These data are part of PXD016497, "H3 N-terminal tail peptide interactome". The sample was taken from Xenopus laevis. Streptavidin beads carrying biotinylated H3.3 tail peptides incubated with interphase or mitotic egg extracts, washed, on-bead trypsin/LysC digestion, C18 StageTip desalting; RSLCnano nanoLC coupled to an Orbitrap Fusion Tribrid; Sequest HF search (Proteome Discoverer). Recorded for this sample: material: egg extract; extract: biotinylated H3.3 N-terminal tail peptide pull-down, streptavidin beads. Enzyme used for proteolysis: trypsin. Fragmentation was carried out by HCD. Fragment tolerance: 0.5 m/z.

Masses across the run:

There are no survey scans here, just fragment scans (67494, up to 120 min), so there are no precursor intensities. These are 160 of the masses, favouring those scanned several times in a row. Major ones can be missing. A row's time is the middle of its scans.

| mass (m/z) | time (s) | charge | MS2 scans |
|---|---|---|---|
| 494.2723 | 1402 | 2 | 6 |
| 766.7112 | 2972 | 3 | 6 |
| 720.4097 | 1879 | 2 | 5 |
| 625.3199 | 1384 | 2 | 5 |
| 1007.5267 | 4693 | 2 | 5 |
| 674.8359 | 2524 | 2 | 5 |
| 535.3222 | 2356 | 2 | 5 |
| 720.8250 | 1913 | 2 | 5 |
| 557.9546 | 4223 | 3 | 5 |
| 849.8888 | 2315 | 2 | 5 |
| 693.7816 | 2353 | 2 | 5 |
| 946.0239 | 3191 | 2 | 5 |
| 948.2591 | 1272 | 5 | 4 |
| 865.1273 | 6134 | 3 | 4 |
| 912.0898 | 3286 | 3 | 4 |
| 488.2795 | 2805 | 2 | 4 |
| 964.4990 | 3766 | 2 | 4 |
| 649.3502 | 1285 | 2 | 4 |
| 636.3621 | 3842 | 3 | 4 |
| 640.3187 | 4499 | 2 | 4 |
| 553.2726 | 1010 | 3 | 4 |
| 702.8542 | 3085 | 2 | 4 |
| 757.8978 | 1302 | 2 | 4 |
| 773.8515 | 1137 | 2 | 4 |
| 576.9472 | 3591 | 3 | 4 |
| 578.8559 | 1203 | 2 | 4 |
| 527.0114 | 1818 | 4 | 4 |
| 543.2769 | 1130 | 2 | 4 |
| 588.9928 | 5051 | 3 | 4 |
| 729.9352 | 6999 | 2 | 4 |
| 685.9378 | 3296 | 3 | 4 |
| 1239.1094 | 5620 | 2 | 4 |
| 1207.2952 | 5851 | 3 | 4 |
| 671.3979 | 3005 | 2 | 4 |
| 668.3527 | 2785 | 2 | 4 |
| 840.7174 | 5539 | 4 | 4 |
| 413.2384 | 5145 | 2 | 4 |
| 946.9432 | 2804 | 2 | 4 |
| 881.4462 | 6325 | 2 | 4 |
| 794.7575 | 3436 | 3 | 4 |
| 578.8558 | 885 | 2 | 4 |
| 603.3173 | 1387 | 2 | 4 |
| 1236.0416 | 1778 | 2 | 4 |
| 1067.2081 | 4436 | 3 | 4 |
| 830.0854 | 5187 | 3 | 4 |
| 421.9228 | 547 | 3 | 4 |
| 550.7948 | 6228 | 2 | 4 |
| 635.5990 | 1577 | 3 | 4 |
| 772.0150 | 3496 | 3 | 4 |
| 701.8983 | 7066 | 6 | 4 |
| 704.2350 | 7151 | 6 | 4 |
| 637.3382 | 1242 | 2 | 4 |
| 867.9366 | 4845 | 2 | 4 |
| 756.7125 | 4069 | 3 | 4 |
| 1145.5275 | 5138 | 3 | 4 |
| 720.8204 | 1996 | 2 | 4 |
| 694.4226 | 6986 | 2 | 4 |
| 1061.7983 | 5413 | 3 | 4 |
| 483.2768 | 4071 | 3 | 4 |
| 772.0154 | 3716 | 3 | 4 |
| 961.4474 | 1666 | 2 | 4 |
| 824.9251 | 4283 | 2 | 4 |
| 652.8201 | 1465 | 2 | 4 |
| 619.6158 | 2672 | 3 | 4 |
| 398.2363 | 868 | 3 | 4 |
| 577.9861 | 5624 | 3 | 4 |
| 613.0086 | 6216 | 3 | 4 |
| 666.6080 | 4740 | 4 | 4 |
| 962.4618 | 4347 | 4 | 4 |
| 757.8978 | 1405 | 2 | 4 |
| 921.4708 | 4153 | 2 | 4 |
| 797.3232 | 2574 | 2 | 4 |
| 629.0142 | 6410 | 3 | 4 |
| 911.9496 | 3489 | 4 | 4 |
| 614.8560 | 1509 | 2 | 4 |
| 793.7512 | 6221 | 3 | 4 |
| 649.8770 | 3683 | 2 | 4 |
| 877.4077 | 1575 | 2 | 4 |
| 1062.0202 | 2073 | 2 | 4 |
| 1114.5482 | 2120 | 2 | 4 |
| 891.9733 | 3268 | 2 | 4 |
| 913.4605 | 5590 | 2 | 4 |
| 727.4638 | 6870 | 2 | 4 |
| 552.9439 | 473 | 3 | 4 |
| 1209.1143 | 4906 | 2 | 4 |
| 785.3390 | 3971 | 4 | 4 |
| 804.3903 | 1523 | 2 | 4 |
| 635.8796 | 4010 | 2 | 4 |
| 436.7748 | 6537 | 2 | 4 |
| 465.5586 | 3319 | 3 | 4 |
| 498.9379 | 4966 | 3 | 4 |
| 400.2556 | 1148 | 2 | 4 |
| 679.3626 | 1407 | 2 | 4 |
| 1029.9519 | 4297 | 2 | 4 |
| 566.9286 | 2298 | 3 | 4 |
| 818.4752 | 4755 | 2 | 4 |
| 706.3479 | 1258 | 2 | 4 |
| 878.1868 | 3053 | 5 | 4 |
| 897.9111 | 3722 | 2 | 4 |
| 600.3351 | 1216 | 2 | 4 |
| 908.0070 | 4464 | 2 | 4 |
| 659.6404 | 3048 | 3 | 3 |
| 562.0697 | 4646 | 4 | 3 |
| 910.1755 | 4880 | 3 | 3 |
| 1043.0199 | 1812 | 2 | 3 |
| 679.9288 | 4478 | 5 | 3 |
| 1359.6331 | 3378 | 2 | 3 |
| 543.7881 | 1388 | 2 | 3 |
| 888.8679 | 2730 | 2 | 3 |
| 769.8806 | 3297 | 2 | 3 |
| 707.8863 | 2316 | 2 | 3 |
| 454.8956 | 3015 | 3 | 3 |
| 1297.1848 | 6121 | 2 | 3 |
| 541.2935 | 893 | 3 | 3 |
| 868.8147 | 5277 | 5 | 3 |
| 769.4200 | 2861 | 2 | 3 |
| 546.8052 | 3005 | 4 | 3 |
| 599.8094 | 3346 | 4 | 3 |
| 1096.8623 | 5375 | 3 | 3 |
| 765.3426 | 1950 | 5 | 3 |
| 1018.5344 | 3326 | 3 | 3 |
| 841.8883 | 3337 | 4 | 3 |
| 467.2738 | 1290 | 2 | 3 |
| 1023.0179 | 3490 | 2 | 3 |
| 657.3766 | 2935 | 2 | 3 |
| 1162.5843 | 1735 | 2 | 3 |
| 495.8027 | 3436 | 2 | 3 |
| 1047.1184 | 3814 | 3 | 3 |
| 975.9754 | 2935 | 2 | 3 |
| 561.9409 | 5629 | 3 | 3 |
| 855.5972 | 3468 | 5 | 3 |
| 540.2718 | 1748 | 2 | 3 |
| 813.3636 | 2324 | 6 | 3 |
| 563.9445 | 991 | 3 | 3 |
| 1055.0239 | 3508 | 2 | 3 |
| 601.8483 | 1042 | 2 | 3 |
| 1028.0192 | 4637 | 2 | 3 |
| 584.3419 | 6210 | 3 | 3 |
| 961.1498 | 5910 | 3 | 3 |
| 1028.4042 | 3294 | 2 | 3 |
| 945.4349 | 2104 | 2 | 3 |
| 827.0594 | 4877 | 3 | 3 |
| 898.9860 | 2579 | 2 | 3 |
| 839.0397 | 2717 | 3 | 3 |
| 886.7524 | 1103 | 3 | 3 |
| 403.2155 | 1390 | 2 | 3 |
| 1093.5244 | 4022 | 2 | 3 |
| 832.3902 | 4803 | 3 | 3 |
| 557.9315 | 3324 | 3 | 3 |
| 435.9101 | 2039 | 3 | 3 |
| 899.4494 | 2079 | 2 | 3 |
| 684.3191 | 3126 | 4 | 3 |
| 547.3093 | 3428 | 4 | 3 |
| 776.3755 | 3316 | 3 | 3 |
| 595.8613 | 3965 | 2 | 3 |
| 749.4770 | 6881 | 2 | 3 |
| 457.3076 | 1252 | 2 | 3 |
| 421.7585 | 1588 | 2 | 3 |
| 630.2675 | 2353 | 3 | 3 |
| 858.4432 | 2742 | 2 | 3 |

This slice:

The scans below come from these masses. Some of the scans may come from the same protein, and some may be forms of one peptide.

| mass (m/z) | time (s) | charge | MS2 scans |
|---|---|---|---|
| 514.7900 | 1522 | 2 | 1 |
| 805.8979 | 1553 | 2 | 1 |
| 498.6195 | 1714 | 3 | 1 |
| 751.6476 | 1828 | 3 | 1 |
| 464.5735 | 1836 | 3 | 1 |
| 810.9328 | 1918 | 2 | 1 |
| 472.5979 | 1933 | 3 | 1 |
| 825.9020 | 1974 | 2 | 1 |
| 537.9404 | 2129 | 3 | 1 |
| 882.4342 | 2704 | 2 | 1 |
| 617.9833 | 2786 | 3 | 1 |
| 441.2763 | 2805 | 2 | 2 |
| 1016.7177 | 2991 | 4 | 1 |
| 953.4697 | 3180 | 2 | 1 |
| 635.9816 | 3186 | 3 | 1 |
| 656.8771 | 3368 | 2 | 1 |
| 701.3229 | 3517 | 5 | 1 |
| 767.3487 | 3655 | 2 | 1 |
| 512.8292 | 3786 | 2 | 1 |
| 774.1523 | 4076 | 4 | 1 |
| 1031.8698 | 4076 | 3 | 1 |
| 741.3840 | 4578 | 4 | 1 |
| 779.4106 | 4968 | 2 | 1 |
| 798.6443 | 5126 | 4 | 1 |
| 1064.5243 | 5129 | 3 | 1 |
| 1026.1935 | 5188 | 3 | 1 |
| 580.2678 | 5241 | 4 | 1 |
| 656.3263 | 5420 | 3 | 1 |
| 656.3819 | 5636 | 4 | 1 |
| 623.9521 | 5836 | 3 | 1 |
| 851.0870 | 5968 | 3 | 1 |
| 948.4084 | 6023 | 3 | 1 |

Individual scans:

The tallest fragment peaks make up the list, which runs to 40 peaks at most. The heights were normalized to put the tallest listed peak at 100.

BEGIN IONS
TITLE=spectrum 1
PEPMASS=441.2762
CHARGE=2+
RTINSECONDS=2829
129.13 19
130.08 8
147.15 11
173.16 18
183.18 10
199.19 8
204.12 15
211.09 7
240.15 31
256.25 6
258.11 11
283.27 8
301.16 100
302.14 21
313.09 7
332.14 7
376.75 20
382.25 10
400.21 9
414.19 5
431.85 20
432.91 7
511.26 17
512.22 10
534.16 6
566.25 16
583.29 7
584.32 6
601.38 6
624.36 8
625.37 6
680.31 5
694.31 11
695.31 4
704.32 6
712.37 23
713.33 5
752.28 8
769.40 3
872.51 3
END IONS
Match: GSILPIPGK (prob. 99%)
Source protein: Protein YIPF (yipf2.S, Q5XH44)
Fragment assignments: 129.13 y1-H2O; 147.15 y1; 204.12 y2; 240.15 b3-H2O; 256.25 y5++; 258.11 b3; 283.27 y3-H2O; 301.16 y3; 414.19 y4; 511.26 y5; 624.36 y6

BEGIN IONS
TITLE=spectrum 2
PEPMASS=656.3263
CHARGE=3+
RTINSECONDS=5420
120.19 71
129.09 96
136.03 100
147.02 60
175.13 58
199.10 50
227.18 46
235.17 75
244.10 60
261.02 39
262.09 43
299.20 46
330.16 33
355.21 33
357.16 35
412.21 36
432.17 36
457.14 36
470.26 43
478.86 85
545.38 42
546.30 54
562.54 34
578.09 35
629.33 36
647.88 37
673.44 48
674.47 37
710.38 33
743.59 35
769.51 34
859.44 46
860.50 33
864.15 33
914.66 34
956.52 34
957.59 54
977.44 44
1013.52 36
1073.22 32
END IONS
Match: SSNQEFNFGPWQLTAIK (prob. 99%)
Source protein: TIP41-like protein (XELAEV_18024713mg, A0A974D107)
Fragment assignments: 120.19 F immonium; 129.09 y1-H2O; 147.02 y1 or a2; 175.13 b2; 261.02 a3; 432.17 y4; 478.86 y8++; 545.38 y5; 546.30 b5; 647.88 b11++; 673.44 y6; 859.44 y7; 860.50 y7 isotope; 956.52 y8; 1013.52 y9

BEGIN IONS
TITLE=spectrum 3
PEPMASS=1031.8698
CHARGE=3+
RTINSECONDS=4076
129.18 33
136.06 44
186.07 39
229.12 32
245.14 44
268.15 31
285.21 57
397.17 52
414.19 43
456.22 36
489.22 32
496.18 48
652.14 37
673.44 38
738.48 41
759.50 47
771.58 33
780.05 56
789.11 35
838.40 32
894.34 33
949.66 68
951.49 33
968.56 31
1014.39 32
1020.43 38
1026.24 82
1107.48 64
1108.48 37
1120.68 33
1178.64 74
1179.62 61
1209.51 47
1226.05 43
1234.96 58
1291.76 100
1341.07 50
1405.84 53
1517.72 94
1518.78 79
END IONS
Match: QGVEVIIDKENHLTPEIAGGVELYNGNGK (prob. 99%)
Source protein: a variant or close relative of ATPase, H+ transporting, lysosomal 31kDa, V1 subunit E1 L homeolog (atp6v1e1.L, Q7SZ08)
Fragment assignments: 129.18 y1-H2O; 136.06 Y immonium; 186.07 b2; 245.14 y5++; 268.15 b3-NH3; 285.21 b3; 397.17 b4-NH3; 414.19 b4; 489.22 y5; 738.48 b13++; 759.50 y15++; 789.11 b14++; 894.34 y8 or y25+++; 949.66 b17-H2O++; 1026.24 precursor-H2O+++; 1107.48 y11; 1108.48 y11 isotope; 1120.68 y21++; 1178.64 y12; 1179.62 y12 isotope; 1234.96 y23++; 1291.76 y13; 1341.07 y25++; 1517.72 y15; 1518.78 y15 isotope

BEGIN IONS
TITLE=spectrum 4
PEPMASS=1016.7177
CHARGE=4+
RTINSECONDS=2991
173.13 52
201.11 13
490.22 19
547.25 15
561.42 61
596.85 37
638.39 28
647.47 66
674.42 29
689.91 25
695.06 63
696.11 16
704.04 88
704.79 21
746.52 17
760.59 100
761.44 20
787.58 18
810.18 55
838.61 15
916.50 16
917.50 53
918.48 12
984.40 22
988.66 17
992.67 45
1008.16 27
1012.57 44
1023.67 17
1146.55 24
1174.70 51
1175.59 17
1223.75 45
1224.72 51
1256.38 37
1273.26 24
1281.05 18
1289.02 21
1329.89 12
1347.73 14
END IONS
Match: SLGEESRPQHATLLVGGDS(+79.97)EEEEGESDQTELLASQKK (prob. 70%); else SLGEESRPQHATLLVGGDSEEEEGES(+79.97)DQTELLASQKK (prob. 5%)
Source protein: Protein YIPF (yipf2.S, Q5XH44), if the peptide is right
Fragment assignments (first sequence): 173.13 a2; 201.11 b2; 490.22 y4; 561.42 y5; 596.85 b11++; 647.47 b12++; 674.42 y6; 704.04 b13++; 760.59 b14++; 787.58 y7; 810.18 b15++; 916.50 y8; 984.40 b9; 992.67 precursor-H3PO4++++; 1008.16 b19++; 1012.57 precursor-H2O++++; 1023.67 b20-H3PO4++; 1174.70 y22-H3PO4++ or b11-H2O; 1223.75 y22++; 1273.26 y23++; 1281.05 y24-H3PO4++; 1289.02 y35+++; 1329.89 y24++; 1347.73 y12

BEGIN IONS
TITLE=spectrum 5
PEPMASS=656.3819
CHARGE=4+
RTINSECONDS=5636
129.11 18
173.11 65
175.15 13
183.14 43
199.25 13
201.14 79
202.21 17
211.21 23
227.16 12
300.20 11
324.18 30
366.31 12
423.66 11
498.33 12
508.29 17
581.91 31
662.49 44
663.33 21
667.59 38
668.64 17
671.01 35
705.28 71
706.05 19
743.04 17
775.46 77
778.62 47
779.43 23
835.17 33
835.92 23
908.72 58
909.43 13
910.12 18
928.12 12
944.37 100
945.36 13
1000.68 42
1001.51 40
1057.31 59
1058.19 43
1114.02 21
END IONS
Match: SLVPILLAFISKPNRVLENNASAR (prob. 99%)
Source protein: Ran GTPase-activating protein 1 (rangap1.L, Q7ZY43)
Fragment assignments: 173.11 a2; 175.15 y1; 183.14 b2-H2O; 199.25 b4++; 201.14 b2; 300.20 b3; 667.59 y18+++; 671.01 y12++; 705.28 y19+++; 743.04 y20+++; 775.46 y21+++; 778.62 y14++; 835.17 y15++; 908.72 y16++; 944.37 y17++; 1000.68 y18++; 1057.31 y19++; 1114.02 y20++

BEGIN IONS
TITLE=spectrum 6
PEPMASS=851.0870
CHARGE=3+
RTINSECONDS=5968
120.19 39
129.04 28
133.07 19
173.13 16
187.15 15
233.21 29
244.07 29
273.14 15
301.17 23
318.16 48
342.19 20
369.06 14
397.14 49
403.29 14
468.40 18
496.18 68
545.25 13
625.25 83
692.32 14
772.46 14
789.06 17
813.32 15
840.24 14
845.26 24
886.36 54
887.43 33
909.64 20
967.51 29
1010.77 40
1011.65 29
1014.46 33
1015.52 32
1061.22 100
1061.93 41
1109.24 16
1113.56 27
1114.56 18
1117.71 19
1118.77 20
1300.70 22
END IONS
Match: LGFLTSDQFDQWVKPEDMLGPK (prob. 99%)
Source protein: Fumarate hydratase, mitochondrial (LOC108705582, A0A8J1KT42)
Fragment assignments: 120.19 F immonium; 129.04 y1-H2O; 244.07 y2; 273.14 y5++; 301.17 y3; 318.16 b3; 403.29 a4; 545.25 y5; 813.32 y21+++; 886.36 y8; 887.43 y8 isotope; 909.64 y15++; 1010.77 y17++; 1014.46 y9; 1061.22 y18++; 1113.56 y10; 1114.56 y10 isotope; 1117.71 y19++

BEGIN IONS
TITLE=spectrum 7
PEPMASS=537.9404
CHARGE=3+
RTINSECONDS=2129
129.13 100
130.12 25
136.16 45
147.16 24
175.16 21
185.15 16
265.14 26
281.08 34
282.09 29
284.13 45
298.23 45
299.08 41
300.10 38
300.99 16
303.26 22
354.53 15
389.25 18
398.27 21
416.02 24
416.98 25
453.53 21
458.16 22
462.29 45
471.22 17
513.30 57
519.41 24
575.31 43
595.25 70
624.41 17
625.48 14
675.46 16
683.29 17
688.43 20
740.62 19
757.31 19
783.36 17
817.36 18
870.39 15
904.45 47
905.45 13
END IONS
Match: ARDDHISELLSEAR (prob. 99%)
Source protein: a variant or close relative of ATPase, H+ transporting, lysosomal 31kDa, V1 subunit E1 L homeolog (atp6v1e1.L, Q7SZ08)
Fragment assignments: 175.16 y1; 298.23 b5++; 389.25 b7-H2O++; 398.27 b7++; 458.16 b4; 462.29 y4; 519.41 b9++; 575.31 y5; 595.25 b5; 688.43 y6; 817.36 y7; 904.45 y8; 905.45 y8 isotope

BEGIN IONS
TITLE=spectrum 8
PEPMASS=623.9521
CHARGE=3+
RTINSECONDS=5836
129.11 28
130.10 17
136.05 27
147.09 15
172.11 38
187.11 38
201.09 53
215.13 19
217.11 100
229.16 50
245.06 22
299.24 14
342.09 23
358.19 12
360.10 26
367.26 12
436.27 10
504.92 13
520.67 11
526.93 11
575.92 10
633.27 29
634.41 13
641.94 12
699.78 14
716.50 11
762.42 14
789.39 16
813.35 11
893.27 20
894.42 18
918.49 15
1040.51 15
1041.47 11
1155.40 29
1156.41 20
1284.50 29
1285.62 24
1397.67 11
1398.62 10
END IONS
Match: MLDLLEDFMEHEGYK (prob. 99%)
Source protein: Chromodomain helicase DNA binding protein 4 L homeolog isoform X1 (chd4.L, A0A8J0T5U5)
Fragment assignments: 129.11 y1-H2O; 136.05 Y immonium; 147.09 y1; 217.11 a2; 245.06 b2; 342.09 b3-H2O; 358.19 b6++; 360.10 b3; 367.26 y3; 520.67 y8++; 633.27 y5; 634.41 y5 isotope; 699.78 y11++; 762.42 y6; 813.35 y13++; 893.27 y7; 1040.51 y8; 1041.47 y8 isotope; 1155.40 y9; 1156.41 y9 isotope; 1284.50 y10; 1285.62 y10 isotope; 1397.67 y11; 1398.62 y11 isotope

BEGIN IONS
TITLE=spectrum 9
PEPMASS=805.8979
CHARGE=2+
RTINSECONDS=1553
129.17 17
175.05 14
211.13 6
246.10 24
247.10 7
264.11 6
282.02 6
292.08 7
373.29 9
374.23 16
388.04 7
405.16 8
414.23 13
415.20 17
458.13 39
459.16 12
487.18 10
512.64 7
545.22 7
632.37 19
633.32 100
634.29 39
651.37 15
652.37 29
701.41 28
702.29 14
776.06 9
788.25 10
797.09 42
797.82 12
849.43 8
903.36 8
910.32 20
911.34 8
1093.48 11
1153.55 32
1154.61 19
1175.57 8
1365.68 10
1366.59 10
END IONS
Match: ARDDHISDLVNEAR (prob. 90%)
Source protein: ATPase, H+ transporting, lysosomal 31kDa, V1 subunit E1 L homeolog (atp6v1e1.L, Q7SZ08)
Fragment assignments: 175.05 y1; 211.13 b2-NH3; 246.10 y2; 458.13 b4; 459.16 b4 isotope; 701.41 y6; 702.29 y6 isotope; 797.09 precursor-H2O++; 797.82 precursor-NH3++; 903.36 y8; 910.32 b8; 911.34 b8 isotope; 1153.55 y10; 1154.61 y10 isotope; 1365.68 b12

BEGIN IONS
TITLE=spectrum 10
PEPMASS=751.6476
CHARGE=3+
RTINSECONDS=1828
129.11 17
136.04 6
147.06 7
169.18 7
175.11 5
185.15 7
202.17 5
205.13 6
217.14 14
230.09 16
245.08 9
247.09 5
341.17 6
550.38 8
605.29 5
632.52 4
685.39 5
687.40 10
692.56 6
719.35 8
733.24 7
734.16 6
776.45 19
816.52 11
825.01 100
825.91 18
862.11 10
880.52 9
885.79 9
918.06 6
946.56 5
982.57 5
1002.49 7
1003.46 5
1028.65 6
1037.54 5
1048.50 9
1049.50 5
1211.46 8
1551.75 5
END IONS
Match: NDMDEPPAGDYGVDEEEKSR (prob. 90%)
Source protein: Chromodomain helicase DNA binding protein 4 L homeolog isoform X1 (chd4.L, A0A8J0T5U5)
Fragment assignments: 136.04 Y immonium; 175.11 y1; 202.17 a2; 230.09 b2; 245.08 y2-NH3; 550.38 y15+++; 605.29 b5; 692.56 y12++; 776.45 y14++; 825.01 y15++; 880.52 y16-H2O++; 1048.50 y9; 1049.50 y9 isotope; 1211.46 y10; 1551.75 y14

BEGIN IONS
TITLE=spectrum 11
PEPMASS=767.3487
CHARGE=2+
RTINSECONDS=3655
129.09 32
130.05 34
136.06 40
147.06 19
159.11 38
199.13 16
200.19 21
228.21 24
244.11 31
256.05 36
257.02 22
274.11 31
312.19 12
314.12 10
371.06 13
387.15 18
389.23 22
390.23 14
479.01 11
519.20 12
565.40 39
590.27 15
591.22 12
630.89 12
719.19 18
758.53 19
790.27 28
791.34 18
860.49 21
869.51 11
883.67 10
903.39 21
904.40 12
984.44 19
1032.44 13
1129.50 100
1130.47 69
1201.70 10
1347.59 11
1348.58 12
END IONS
Match: WSMPELAEAEENK (prob. 99%)
Source protein: Chromodomain helicase DNA binding protein 4 L homeolog isoform X1 (chd4.L, A0A8J0T5U5)
Fragment assignments: 129.09 y1-H2O; 130.05 y1-NH3; 147.06 y1; 244.11 y2-NH3; 256.05 b2-H2O; 274.11 b2; 387.15 b3-H2O; 519.20 y4; 565.40 y10++; 590.27 y5; 630.89 y11++; 719.19 y6; 758.53 precursor-H2O++; 790.27 y7; 791.34 y7 isotope; 903.39 y8; 904.40 y8 isotope; 1032.44 y9; 1129.50 y10; 1130.47 y10 isotope; 1347.59 y12; 1348.58 y12 isotope

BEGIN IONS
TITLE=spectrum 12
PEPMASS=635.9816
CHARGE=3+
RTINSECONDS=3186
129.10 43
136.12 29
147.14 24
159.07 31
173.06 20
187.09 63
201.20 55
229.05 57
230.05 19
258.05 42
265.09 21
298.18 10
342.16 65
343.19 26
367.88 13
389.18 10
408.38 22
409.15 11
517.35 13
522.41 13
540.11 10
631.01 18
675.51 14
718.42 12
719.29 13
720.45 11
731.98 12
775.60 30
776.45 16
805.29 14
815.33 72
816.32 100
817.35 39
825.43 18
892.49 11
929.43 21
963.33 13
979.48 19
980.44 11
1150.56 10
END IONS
Match: DAAVSLAESVEDKSDLEK (prob. 99%)
Source protein: Ran GTPase-activating protein 1 (rangap1.L, Q7ZY43)
Fragment assignments: 129.10 y1-H2O; 147.14 y1; 159.07 a2; 187.09 b2; 258.05 b3; 389.18 y3; 517.35 y14+++; 631.01 y11-H2O++; 675.51 y12++; 719.29 y6; 731.98 y13++; 775.60 y14++; 816.32 b16++; 963.33 y8

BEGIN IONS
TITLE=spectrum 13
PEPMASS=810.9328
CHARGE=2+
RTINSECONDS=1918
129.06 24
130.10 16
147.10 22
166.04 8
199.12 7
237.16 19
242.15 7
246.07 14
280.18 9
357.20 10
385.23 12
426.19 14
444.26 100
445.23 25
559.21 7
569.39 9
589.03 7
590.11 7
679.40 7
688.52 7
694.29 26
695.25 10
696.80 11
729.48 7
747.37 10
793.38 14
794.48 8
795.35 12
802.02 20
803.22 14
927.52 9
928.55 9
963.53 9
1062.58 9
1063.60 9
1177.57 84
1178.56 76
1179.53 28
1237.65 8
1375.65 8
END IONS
Match: LDRPPDTPAVDPTVK (prob. 99%)
Source protein: Chromodomain helicase DNA binding protein 4 L homeolog isoform X1 (chd4.L, A0A8J0T5U5)
Fragment assignments: 129.06 y1-H2O; 147.10 y1; 246.07 y2; 357.20 a3; 385.23 b3; 426.19 y4-H2O; 444.26 y4; 445.23 y4 isotope; 559.21 y5; 679.40 b13-H2O++; 694.29 b6; 695.25 b6 isotope; 696.80 y13++; 729.48 y7; 795.35 b7; 802.02 precursor-H2O++; 927.52 y9; 963.53 b9; 1062.58 b10; 1177.57 b11; 1178.56 b11 isotope; 1375.65 b13

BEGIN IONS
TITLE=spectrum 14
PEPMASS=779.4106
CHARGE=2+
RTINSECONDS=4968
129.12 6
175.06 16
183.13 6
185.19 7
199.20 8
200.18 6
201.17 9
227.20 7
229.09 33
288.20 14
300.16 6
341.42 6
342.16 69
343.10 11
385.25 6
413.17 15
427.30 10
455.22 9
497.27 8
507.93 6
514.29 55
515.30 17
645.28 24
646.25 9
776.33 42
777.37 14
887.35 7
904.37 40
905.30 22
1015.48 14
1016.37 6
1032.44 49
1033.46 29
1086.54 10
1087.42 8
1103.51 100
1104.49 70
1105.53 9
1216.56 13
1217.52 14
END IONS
Match: LDLIAQQMMPEIR (prob. 99%)
Source protein: ATPase, H+ transporting, lysosomal 31kDa, V1 subunit E1 L homeolog (atp6v1e1.L, Q7SZ08)
Fragment assignments: 175.06 y1; 201.17 a2; 229.09 b2; 288.20 y2; 342.16 b3; 427.30 a4; 455.22 b4; 497.27 y4-NH3; 507.93 y8-H2O++; 514.29 y4; 515.30 y4 isotope; 645.28 y5; 646.25 y5 isotope; 776.33 y6; 777.37 y6 isotope; 887.35 y7-NH3; 904.37 y7; 905.30 y7 isotope; 1015.48 y8-NH3; 1016.37 y8-NH3 isotope; 1032.44 y8; 1033.46 y8 isotope; 1086.54 y9-NH3; 1087.42 y9-NH3 isotope; 1103.51 y9; 1104.49 y9 isotope; 1216.56 y10

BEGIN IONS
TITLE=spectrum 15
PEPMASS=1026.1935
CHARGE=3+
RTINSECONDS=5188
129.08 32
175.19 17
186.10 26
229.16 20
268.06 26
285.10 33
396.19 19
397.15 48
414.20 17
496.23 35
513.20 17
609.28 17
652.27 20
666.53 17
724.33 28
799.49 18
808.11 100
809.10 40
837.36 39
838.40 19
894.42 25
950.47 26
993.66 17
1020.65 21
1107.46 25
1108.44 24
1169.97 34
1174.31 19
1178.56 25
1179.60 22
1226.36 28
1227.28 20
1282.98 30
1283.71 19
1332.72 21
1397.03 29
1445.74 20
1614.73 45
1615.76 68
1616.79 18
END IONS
Against scan 3, this peptide measures about 17.03 Da lighter. Shared peaks include that scan's y11 and y12. Shifted by that mass: that scan's b3 to 268.06, b4 to 397.15.
Match: (-17.03)-QGVEVIIDKENHLTPEIAGGVELYNGNGK (prob. 90%)
Source protein: a variant or close relative of ATPase, H+ transporting, lysosomal 31kDa, V1 subunit E1 L homeolog (atp6v1e1.L, Q7SZ08)
Fragment assignments: 129.08 y1-H2O; 186.10 y2-H2O; 268.06 b3; 397.15 b4; 496.23 b5; 609.28 b6; 652.27 y6; 837.36 b8; 838.40 b8 isotope; 894.42 y8; 950.47 b17++; 993.66 y9; 1107.46 y11; 1178.56 y12; 1179.60 y12 isotope; 1445.74 y27-H2O++

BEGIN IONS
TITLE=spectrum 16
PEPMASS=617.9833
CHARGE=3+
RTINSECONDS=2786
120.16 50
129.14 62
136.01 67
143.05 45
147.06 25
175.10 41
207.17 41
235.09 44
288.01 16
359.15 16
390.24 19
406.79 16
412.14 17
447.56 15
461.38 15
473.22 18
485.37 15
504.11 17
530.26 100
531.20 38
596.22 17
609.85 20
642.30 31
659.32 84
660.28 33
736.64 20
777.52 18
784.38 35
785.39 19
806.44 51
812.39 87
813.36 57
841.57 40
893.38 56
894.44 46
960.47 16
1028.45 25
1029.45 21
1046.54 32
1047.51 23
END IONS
Match: AVIRENEFSFEGNAIR (prob. 99%)
Source protein: Chromodomain helicase DNA binding protein 4 L homeolog isoform X1 (chd4.L, A0A8J0T5U5)
Fragment assignments: 120.16 F immonium; 143.05 a2; 175.10 y1; 359.15 y3; 406.79 b7++; 447.56 y8++; 473.22 y4; 530.26 y5; 531.20 y5 isotope; 642.30 y11++; 659.32 y6; 660.28 y6 isotope; 806.44 y7; 812.39 b7; 813.36 b7 isotope; 841.57 y14++; 893.38 y8; 1028.45 b9-H2O; 1029.45 b9-H2O isotope; 1046.54 b9; 1047.51 b9 isotope

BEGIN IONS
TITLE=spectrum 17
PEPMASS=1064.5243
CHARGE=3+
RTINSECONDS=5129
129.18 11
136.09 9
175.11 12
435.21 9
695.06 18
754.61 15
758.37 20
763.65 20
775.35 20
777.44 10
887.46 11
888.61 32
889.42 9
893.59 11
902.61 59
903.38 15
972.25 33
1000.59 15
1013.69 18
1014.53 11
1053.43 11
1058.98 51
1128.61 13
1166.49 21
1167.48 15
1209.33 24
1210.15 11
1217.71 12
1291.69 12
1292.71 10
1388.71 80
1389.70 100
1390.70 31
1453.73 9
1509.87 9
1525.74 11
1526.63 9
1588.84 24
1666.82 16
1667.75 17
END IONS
Match: YDRQPDYLDATGGTLHPYQLEGLNWLR (prob. 90%)
Source protein: Chromodomain helicase DNA binding protein 4 L homeolog isoform X1 (chd4.L, A0A8J0T5U5)
Fragment assignments: 136.09 Y immonium; 175.11 y1; 435.21 b3; 695.06 y11++; 758.37 y6; 775.35 b6; 777.44 b14++; 887.46 y7; 893.59 b16-H2O++; 902.61 b16++; 972.25 y25+++; 1000.59 y8; 1013.69 y18++; 1128.61 y9; 1166.49 b9; 1167.48 b9 isotope; 1209.33 y21++; 1217.71 b21++; 1291.69 y10; 1292.71 y10 isotope; 1388.71 y11; 1525.74 y12; 1526.63 y12 isotope; 1666.82 b15; 1667.75 b15 isotope

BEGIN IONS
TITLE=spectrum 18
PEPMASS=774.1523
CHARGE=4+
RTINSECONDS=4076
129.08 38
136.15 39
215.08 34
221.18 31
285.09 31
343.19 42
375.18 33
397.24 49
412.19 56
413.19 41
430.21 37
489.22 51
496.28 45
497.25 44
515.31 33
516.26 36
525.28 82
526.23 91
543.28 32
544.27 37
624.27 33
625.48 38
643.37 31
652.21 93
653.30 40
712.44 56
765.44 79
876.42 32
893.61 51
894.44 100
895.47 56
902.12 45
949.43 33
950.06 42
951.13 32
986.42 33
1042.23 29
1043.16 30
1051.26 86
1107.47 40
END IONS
Same neutral mass as scan 3, at another charge and at about the same time. The peaks in common include scan 3's b3, y5 and y11.
Match: QGVEVIIDKENHLTPEIAGGVELYNGNGK (prob. 90%)
Source protein: a variant or close relative of ATPase, H+ transporting, lysosomal 31kDa, V1 subunit E1 L homeolog (atp6v1e1.L, Q7SZ08)
Fragment assignments: 129.08 y1-H2O; 136.15 Y immonium; 285.09 b3; 375.18 y4; 489.22 y5; 652.21 y6; 653.30 y6 isotope; 765.44 y7; 894.44 y8; 895.47 y8 isotope; 902.12 b16++; 1042.23 b20-H2O++; 1051.26 b20++; 1107.47 y11

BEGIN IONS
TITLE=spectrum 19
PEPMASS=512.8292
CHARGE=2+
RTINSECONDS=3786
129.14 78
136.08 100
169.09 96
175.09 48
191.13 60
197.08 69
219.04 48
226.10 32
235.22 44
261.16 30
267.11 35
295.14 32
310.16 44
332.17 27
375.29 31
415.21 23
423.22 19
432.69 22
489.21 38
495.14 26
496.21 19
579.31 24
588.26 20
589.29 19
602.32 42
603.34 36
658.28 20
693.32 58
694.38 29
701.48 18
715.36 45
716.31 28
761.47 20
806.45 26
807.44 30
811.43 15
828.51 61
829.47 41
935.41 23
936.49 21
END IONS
Match: VPLLQVISR (prob. 40%); else VPLIQVISR (prob. 40%)
Source protein: Ubiquitin-protein ligase E3C (XELAEV_18030683mg, A0A974CLA4)
Fragment assignments (first sequence): 169.09 a2; 175.09 y1; 197.08 b2; 310.16 b3; 375.29 y3; 415.21 y7++; 423.22 b4; 602.32 y5; 715.36 y6; 811.43 y7-NH3; 828.51 y7; 829.47 y7 isotope

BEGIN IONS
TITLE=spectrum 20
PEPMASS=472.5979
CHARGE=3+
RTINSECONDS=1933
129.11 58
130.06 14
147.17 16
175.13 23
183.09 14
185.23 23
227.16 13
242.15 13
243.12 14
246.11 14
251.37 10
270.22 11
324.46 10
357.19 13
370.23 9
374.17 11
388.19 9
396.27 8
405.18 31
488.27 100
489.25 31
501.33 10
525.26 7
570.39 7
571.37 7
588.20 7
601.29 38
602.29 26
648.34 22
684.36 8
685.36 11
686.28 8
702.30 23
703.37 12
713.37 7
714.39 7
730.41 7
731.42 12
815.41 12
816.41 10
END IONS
Match: KIQMSNLLNQAR (prob. 99%)
Source protein: ATPase, H+ transporting, lysosomal 31kDa, V1 subunit E1 L homeolog (atp6v1e1.L, Q7SZ08)
Fragment assignments: 175.13 y1; 242.15 b2; 246.11 y2; 251.37 b4++; 357.19 y3-NH3; 370.23 b3; 374.17 y3; 488.27 y4; 489.25 y4 isotope; 501.33 b4; 570.39 b5-H2O; 571.37 b5-NH3; 588.20 b5; 601.29 y5; 684.36 b6-H2O; 702.30 b6; 703.37 b6 isotope; 815.41 b7

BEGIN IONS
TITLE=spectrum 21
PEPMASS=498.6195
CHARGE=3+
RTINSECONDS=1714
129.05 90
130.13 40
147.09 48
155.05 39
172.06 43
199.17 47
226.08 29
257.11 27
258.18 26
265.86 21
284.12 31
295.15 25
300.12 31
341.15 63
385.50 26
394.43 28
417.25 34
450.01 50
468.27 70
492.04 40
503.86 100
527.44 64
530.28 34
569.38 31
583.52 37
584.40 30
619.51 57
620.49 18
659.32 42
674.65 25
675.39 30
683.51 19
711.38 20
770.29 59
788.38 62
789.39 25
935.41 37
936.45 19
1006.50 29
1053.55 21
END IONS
Match: GAQAIASALKEGLHK (prob. 99%)
Source protein: Ran GTPase-activating protein 1 (rangap1.L, Q7ZY43)
Fragment assignments: 129.05 b2 or y1-H2O; 147.09 y1; 199.17 y3++; 257.11 b3; 284.12 y2; 300.12 b7++; 492.04 y9++; 527.44 y10++; 583.52 y5 or y11++; 619.51 y12++; 674.65 b14++ or y13-H2O++; 683.51 y13++; 711.38 y6; 1053.55 y10

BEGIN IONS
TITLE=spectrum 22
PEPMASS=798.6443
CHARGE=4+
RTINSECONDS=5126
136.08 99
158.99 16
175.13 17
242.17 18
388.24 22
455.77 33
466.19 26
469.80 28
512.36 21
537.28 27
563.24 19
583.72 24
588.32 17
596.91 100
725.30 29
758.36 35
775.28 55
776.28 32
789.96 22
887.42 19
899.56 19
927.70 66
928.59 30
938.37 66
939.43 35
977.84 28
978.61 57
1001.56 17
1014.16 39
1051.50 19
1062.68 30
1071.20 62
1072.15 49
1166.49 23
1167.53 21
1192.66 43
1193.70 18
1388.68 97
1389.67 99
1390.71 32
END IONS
Same neutral mass as scan 17, at another charge and at about the same time. The peaks in common include that scan's b6, b9, y1, y6, y7 and y11.
Match: YDRQPDYLDATGGTLHPYQLEGLNWLR (prob. 90%)
Source protein: Chromodomain helicase DNA binding protein 4 L homeolog isoform X1 (chd4.L, A0A8J0T5U5)
Fragment assignments: 136.08 Y immonium; 158.99 W immonium; 175.13 y1; 388.24 b6++; 469.80 b7++; 563.24 b4; 583.72 b9++; 588.32 y4; 758.36 y6; 775.28 b6; 776.28 b6 isotope; 887.42 y7; 927.70 y16++; 938.37 b7; 939.43 b7 isotope; 977.84 y17++; 1051.50 b8; 1071.20 y19++; 1166.49 b9; 1167.53 b9 isotope; 1388.68 y11; 1389.67 y11 isotope

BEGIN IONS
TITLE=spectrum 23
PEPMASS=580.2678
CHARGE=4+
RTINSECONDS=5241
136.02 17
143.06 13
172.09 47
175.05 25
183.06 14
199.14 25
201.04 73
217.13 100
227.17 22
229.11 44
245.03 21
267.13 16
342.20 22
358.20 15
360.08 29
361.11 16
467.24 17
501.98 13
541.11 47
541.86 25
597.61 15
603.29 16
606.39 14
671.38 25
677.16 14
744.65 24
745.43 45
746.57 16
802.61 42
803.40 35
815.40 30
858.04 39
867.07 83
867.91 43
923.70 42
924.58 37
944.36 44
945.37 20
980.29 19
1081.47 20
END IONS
Relative to scan 8, this peptide measures about 448.21 Da heavier. The peaks in common include scan 8's b2, b3 and b6++. Moved by the same mass, divided by the ion's charge: that scan's y3 to 815.40 (y6 here), y5 to 1081.47 (y8 here), y8++ to 744.65 (y11++ here), y11++ to 923.70 (y14++ here).
Match: MLDLLEDFMEHEGYKYER (prob. 99%)
Source protein: Chromodomain helicase DNA binding protein 4 L homeolog isoform X1 (chd4.L, A0A8J0T5U5)
Fragment assignments: 136.02 Y immonium; 175.05 y1; 217.13 a2; 245.03 b2; 358.20 b6++; 360.08 b3; 467.24 y3; 541.11 y8++; 671.38 y10++; 744.65 y11++; 802.61 y12++; 815.40 y6; 867.07 y13++; 923.70 y14++; 944.36 y7; 945.37 y7 isotope; 980.29 y15++; 1081.47 y8

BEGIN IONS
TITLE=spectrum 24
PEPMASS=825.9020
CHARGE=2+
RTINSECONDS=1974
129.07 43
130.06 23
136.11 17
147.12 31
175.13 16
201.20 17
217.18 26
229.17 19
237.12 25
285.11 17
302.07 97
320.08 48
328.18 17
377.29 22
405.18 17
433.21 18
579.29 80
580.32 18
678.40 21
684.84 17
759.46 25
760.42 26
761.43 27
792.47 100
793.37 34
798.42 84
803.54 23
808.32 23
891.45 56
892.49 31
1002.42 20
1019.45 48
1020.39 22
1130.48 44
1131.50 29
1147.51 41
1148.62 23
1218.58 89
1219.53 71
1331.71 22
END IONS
Match: STMIAQQVNVSDTEK (prob. 99%)
Source protein: Ran GTPase-activating protein 1 (rangap1.L, Q7ZY43)
Fragment assignments: 129.07 y1-H2O; 147.12 y1; 302.07 b3-H2O; 320.08 b3; 377.29 y3; 405.18 a4; 433.21 b4; 579.29 y5; 580.32 y5 isotope; 678.40 y6; 760.42 b7; 792.47 y7; 793.37 y7 isotope; 891.45 y8; 892.49 y8 isotope; 1002.42 y9-NH3; 1019.45 y9; 1020.39 y9 isotope; 1147.51 y10; 1148.62 y10 isotope; 1218.58 y11; 1219.53 y11 isotope; 1331.71 y12

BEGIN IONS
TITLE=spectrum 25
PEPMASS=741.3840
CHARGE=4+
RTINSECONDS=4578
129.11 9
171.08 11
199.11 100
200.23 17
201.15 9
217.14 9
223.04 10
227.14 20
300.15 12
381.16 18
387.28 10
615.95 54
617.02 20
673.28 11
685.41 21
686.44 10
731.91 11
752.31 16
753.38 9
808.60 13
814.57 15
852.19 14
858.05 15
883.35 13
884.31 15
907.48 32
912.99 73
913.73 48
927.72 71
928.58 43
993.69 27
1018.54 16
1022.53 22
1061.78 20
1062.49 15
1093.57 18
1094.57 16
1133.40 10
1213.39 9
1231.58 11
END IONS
Match: LIGSLEEVHMPQNGINHAGITALADSFK (prob. 90%)
Source protein: Ran GTPase-activating protein 1 (rangap1.L, Q7ZY43)
Fragment assignments: 129.11 y1-H2O; 199.11 a2; 227.14 b2; 381.16 y3; 615.95 y12++; 673.28 y13++; 858.05 b16-H2O++; 912.99 y26+++; 927.72 y18++; 1022.53 y10; 1061.78 y20++; 1093.57 y11; 1231.58 y23-NH3++ or y23-H2O++

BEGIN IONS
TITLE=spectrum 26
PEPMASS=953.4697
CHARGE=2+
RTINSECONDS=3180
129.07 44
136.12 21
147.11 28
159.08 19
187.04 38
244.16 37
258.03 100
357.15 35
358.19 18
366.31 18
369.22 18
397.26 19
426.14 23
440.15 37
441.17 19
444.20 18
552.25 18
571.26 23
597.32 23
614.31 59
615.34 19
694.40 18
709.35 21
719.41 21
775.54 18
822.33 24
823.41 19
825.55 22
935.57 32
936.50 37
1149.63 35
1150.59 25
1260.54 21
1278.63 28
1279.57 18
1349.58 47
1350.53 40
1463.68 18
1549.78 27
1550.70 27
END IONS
Same neutral mass as scan 12, at another charge and at about the same time. Recurring here: that scan's b2, b3, y1, y6 and y14++.
Match: DAAVSLAESVEDKSDLEK (prob. 99%)
Source protein: Ran GTPase-activating protein 1 (rangap1.L, Q7ZY43)
Fragment assignments: 129.07 y1-H2O; 147.11 y1; 159.08 a2; 187.04 b2; 258.03 b3; 357.15 b4; 426.14 b5-H2O; 444.20 b5; 719.41 y6; 775.54 y14++; 1149.63 y10; 1150.59 y10 isotope; 1260.54 y11-H2O; 1278.63 y11; 1279.57 y11 isotope; 1349.58 y12; 1350.53 y12 isotope; 1549.78 y14; 1550.70 y14 isotope

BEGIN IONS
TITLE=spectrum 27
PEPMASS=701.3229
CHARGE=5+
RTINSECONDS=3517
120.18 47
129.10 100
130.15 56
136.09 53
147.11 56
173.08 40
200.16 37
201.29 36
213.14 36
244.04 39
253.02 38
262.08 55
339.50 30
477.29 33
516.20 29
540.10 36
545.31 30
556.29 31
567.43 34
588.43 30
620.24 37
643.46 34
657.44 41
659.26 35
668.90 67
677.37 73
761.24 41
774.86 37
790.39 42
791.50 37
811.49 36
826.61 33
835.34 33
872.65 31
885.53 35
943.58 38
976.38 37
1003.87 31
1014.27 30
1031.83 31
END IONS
Match: FGTEELFKDEATEGGENKEGEDISVIHYDDK with an M+1 precursor (prob. 90%)
Source protein: Chromodomain helicase DNA binding protein 4 L homeolog isoform X1 (chd4.L, A0A8J0T5U5)
Fragment assignments: 120.18 F immonium; 129.10 y1-H2O; 136.09 Y immonium; 147.11 y1; 262.08 y2; 540.10 y4; 677.37 y5 or b6; 790.39 y6; 976.38 y8

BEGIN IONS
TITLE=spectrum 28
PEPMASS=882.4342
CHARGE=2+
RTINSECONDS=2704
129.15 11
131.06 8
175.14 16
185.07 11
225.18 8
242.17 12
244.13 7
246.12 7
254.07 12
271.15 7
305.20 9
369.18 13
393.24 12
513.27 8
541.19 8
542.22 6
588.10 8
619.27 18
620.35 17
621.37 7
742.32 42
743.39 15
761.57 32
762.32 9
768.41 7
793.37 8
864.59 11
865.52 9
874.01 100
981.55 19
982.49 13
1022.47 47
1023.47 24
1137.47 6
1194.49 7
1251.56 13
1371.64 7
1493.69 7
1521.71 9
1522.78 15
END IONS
Match: NRLENDGATALSEAFR (prob. 99%)
Source protein: Ran GTPase-activating protein 1 (rangap1.L, Q7ZY43)
Fragment assignments: 175.14 y1; 254.07 b2-NH3; 271.15 b2; 305.20 y2-NH3; 393.24 y3; 513.27 b4; 742.32 b6; 743.39 b6 isotope; 793.37 y7; 1022.47 y10; 1023.47 y10 isotope; 1251.56 y12; 1371.64 b13; 1493.69 y14

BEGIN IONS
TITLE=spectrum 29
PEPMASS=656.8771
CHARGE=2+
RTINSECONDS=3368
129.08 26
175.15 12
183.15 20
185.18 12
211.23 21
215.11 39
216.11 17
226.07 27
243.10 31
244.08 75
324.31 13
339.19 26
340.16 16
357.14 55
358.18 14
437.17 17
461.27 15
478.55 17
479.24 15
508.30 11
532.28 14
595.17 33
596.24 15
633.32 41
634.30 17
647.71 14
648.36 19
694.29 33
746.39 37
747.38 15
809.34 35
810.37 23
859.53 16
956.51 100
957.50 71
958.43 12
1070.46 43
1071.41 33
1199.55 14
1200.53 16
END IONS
Match: QDLPLITASVQK (prob. 99%)
Source protein: ATPase, H+ transporting, lysosomal 31kDa, V1 subunit E1 L homeolog (atp6v1e1.L, Q7SZ08)
Fragment assignments: 129.08 y1-H2O; 226.07 b2-H2O; 244.08 b2; 339.19 b3-H2O; 357.14 b3; 358.18 b3 isotope; 437.17 b4-NH3; 461.27 y4; 479.24 y9++; 532.28 y5; 633.32 y6; 634.30 y6 isotope; 647.71 precursor-H2O++; 746.39 y7; 747.38 y7 isotope; 859.53 y8; 956.51 y9; 957.50 y9 isotope

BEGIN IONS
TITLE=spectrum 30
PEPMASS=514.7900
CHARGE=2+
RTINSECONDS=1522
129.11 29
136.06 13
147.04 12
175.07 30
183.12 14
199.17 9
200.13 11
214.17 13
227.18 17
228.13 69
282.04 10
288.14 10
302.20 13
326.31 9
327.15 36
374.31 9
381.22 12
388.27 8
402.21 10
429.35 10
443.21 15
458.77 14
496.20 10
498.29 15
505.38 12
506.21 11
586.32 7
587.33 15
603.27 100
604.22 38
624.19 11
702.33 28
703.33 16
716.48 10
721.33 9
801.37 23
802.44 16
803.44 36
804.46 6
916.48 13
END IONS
Match: LNVVPTTER (prob. 99%)
Source protein: TIP41-like protein (XELAEV_18024713mg, A0A974D107)
Fragment assignments: 175.07 y1; 200.13 a2; 228.13 b2; 302.20 y5++; 327.15 b3; 586.32 y5-NH3; 603.27 y5; 604.22 y5 isotope; 624.19 b6; 702.33 y6; 703.33 y6 isotope; 801.37 y7

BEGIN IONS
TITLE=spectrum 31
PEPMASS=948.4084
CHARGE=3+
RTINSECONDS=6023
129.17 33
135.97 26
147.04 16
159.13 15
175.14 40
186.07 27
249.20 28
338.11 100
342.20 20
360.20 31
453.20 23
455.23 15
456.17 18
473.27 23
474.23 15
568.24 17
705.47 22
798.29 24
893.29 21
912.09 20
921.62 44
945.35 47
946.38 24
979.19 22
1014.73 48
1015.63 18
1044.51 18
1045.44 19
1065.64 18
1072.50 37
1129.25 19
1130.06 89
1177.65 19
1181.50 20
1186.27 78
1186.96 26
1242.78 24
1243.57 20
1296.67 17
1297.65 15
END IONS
Match: SSGQLLDDWGMEDIDHVFTEDDYR (prob. 99%)
Source protein: Chromodomain helicase DNA binding protein 4 L homeolog isoform X1 (chd4.L, A0A8J0T5U5)
Fragment assignments: 135.97 Y immonium; 147.04 a2; 159.13 W immonium; 175.14 y1; 338.11 y2; 360.20 b4; 453.20 y3; 455.23 b5-H2O; 456.17 b5-NH3; 473.27 b5; 568.24 y4; 705.47 y11++; 798.29 y6; 893.29 y14++; 921.62 y15++; 945.35 y7; 946.38 y7 isotope; 1014.73 y16++; 1044.51 y8; 1181.50 y9; 1186.27 y19++; 1186.96 b21-H2O++; 1242.78 y20++; 1296.67 y10; 1297.65 y10 isotope

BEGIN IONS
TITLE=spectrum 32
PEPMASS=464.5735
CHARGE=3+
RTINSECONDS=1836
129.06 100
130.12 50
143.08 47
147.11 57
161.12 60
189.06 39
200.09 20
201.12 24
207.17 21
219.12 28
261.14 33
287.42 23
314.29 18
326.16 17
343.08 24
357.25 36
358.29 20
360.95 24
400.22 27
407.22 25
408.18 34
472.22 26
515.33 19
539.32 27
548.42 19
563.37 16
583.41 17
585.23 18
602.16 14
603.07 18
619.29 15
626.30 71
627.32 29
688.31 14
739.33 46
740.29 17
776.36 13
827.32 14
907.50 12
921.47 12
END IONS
Match: WREFSTNNPLK (prob. 99%)
Source protein: Chromodomain helicase DNA binding protein 4 L homeolog isoform X1 (chd4.L, A0A8J0T5U5)
Fragment assignments: 129.06 y1-H2O; 147.11 y1; 326.16 b2-NH3; 343.08 b2; 357.25 y3; 472.22 b3; 585.23 y5; 619.29 b4; 688.31 b5-H2O; 921.47 b7

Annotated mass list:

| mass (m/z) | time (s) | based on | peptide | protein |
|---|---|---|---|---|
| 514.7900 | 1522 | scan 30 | LNVVPTTER | TIP41-like protein (A0A974D107) |
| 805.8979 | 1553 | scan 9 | ARDDHISDLVNEAR | atp6v1e1.L |
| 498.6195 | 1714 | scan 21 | GAQAIASALKEGLHK | rangap1.L |
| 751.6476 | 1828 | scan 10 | NDMDEPPAGDYGVDEEEKSR | chd4.L |
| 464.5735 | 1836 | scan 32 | WREFSTNNPLK | chd4.L |
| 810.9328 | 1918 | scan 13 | LDRPPDTPAVDPTVK | chd4.L |
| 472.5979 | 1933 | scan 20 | KIQMSNLLNQAR | atp6v1e1.L |
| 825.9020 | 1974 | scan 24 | STMIAQQVNVSDTEK | rangap1.L |
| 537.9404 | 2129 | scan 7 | ARDDHISELLSEAR | a variant or close relative of atp6v1e1.L |
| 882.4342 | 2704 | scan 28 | NRLENDGATALSEAFR | rangap1.L |
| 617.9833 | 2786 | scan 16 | AVIRENEFSFEGNAIR | chd4.L |
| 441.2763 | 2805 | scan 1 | GSILPIPGK | yipf2.S |
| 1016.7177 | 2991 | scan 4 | SLGEESRPQHATLLVGGDS(+79.97)EEEEGESDQTELLASQKK (uncertain) | yipf2.S, if the peptide is right |
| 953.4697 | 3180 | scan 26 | DAAVSLAESVEDKSDLEK | rangap1.L |
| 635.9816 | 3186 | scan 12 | DAAVSLAESVEDKSDLEK | rangap1.L |
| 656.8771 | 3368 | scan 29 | QDLPLITASVQK | atp6v1e1.L |
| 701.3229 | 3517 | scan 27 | FGTEELFKDEATEGGENKEGEDISVIHYDDK with an M+1 precursor | chd4.L |
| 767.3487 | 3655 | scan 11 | WSMPELAEAEENK | chd4.L |
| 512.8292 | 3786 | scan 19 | VPLLQVISR (I or L uncertain) | Ubiquitin-protein ligase E3C (A0A974CLA4) |
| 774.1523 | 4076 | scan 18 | QGVEVIIDKENHLTPEIAGGVELYNGNGK | a variant or close relative of atp6v1e1.L |
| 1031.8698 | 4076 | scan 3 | QGVEVIIDKENHLTPEIAGGVELYNGNGK | a variant or close relative of atp6v1e1.L |
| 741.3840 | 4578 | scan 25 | LIGSLEEVHMPQNGINHAGITALADSFK | rangap1.L |
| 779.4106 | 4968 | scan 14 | LDLIAQQMMPEIR | atp6v1e1.L |
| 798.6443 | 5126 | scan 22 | YDRQPDYLDATGGTLHPYQLEGLNWLR | chd4.L |
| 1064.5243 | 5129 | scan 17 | YDRQPDYLDATGGTLHPYQLEGLNWLR | chd4.L |
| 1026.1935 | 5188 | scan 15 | (-17.03)-QGVEVIIDKENHLTPEIAGGVELYNGNGK | a variant or close relative of atp6v1e1.L |
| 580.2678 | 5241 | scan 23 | MLDLLEDFMEHEGYKYER | chd4.L |
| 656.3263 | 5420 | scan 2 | SSNQEFNFGPWQLTAIK | TIP41-like protein (A0A974D107) |
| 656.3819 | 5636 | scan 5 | SLVPILLAFISKPNRVLENNASAR | rangap1.L |
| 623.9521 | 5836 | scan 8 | MLDLLEDFMEHEGYK | chd4.L |
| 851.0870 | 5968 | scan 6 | LGFLTSDQFDQWVKPEDMLGPK | Fumarate hydratase, mitochondrial (A0A8J1KT42) |
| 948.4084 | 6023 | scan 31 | SSGQLLDDWGMEDIDHVFTEDDYR | chd4.L |

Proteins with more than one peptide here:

- Scans 2 and 30: 2 peptides of TIP41-like protein (XELAEV_18024713mg, A0A974D107). These scans cover residues 39-55 and 158-166 of its 305 residues.
- Scans 3, 7, 9, 14, 15, 18, 20 and 29: 6 peptides of ATPase, H+ transporting, lysosomal 31kDa, V1 subunit E1 L homeolog (atp6v1e1.L, Q7SZ08) or of its close relatives.
- Scans 5, 12, 21, 24, 25, 26 and 28: 6 peptides of Ran GTPase-activating protein 1 (rangap1.L, Q7ZY43). These scans cover residues 190-233, 280-294, 308-325, 451-465 and 551-574 of its 584 residues.
- Scans 8, 10, 11, 13, 16, 17, 22, 23, 27, 31 and 32: 10 peptides of Chromodomain helicase DNA binding protein 4 L homeolog isoform X1 (chd4.L, A0A8J0T5U5). These scans cover residues 134-157, 193-203, 568-587, 688-729, 805-820, 1069-1086, 1212-1242 and 1507-1519 of its 1894 residues.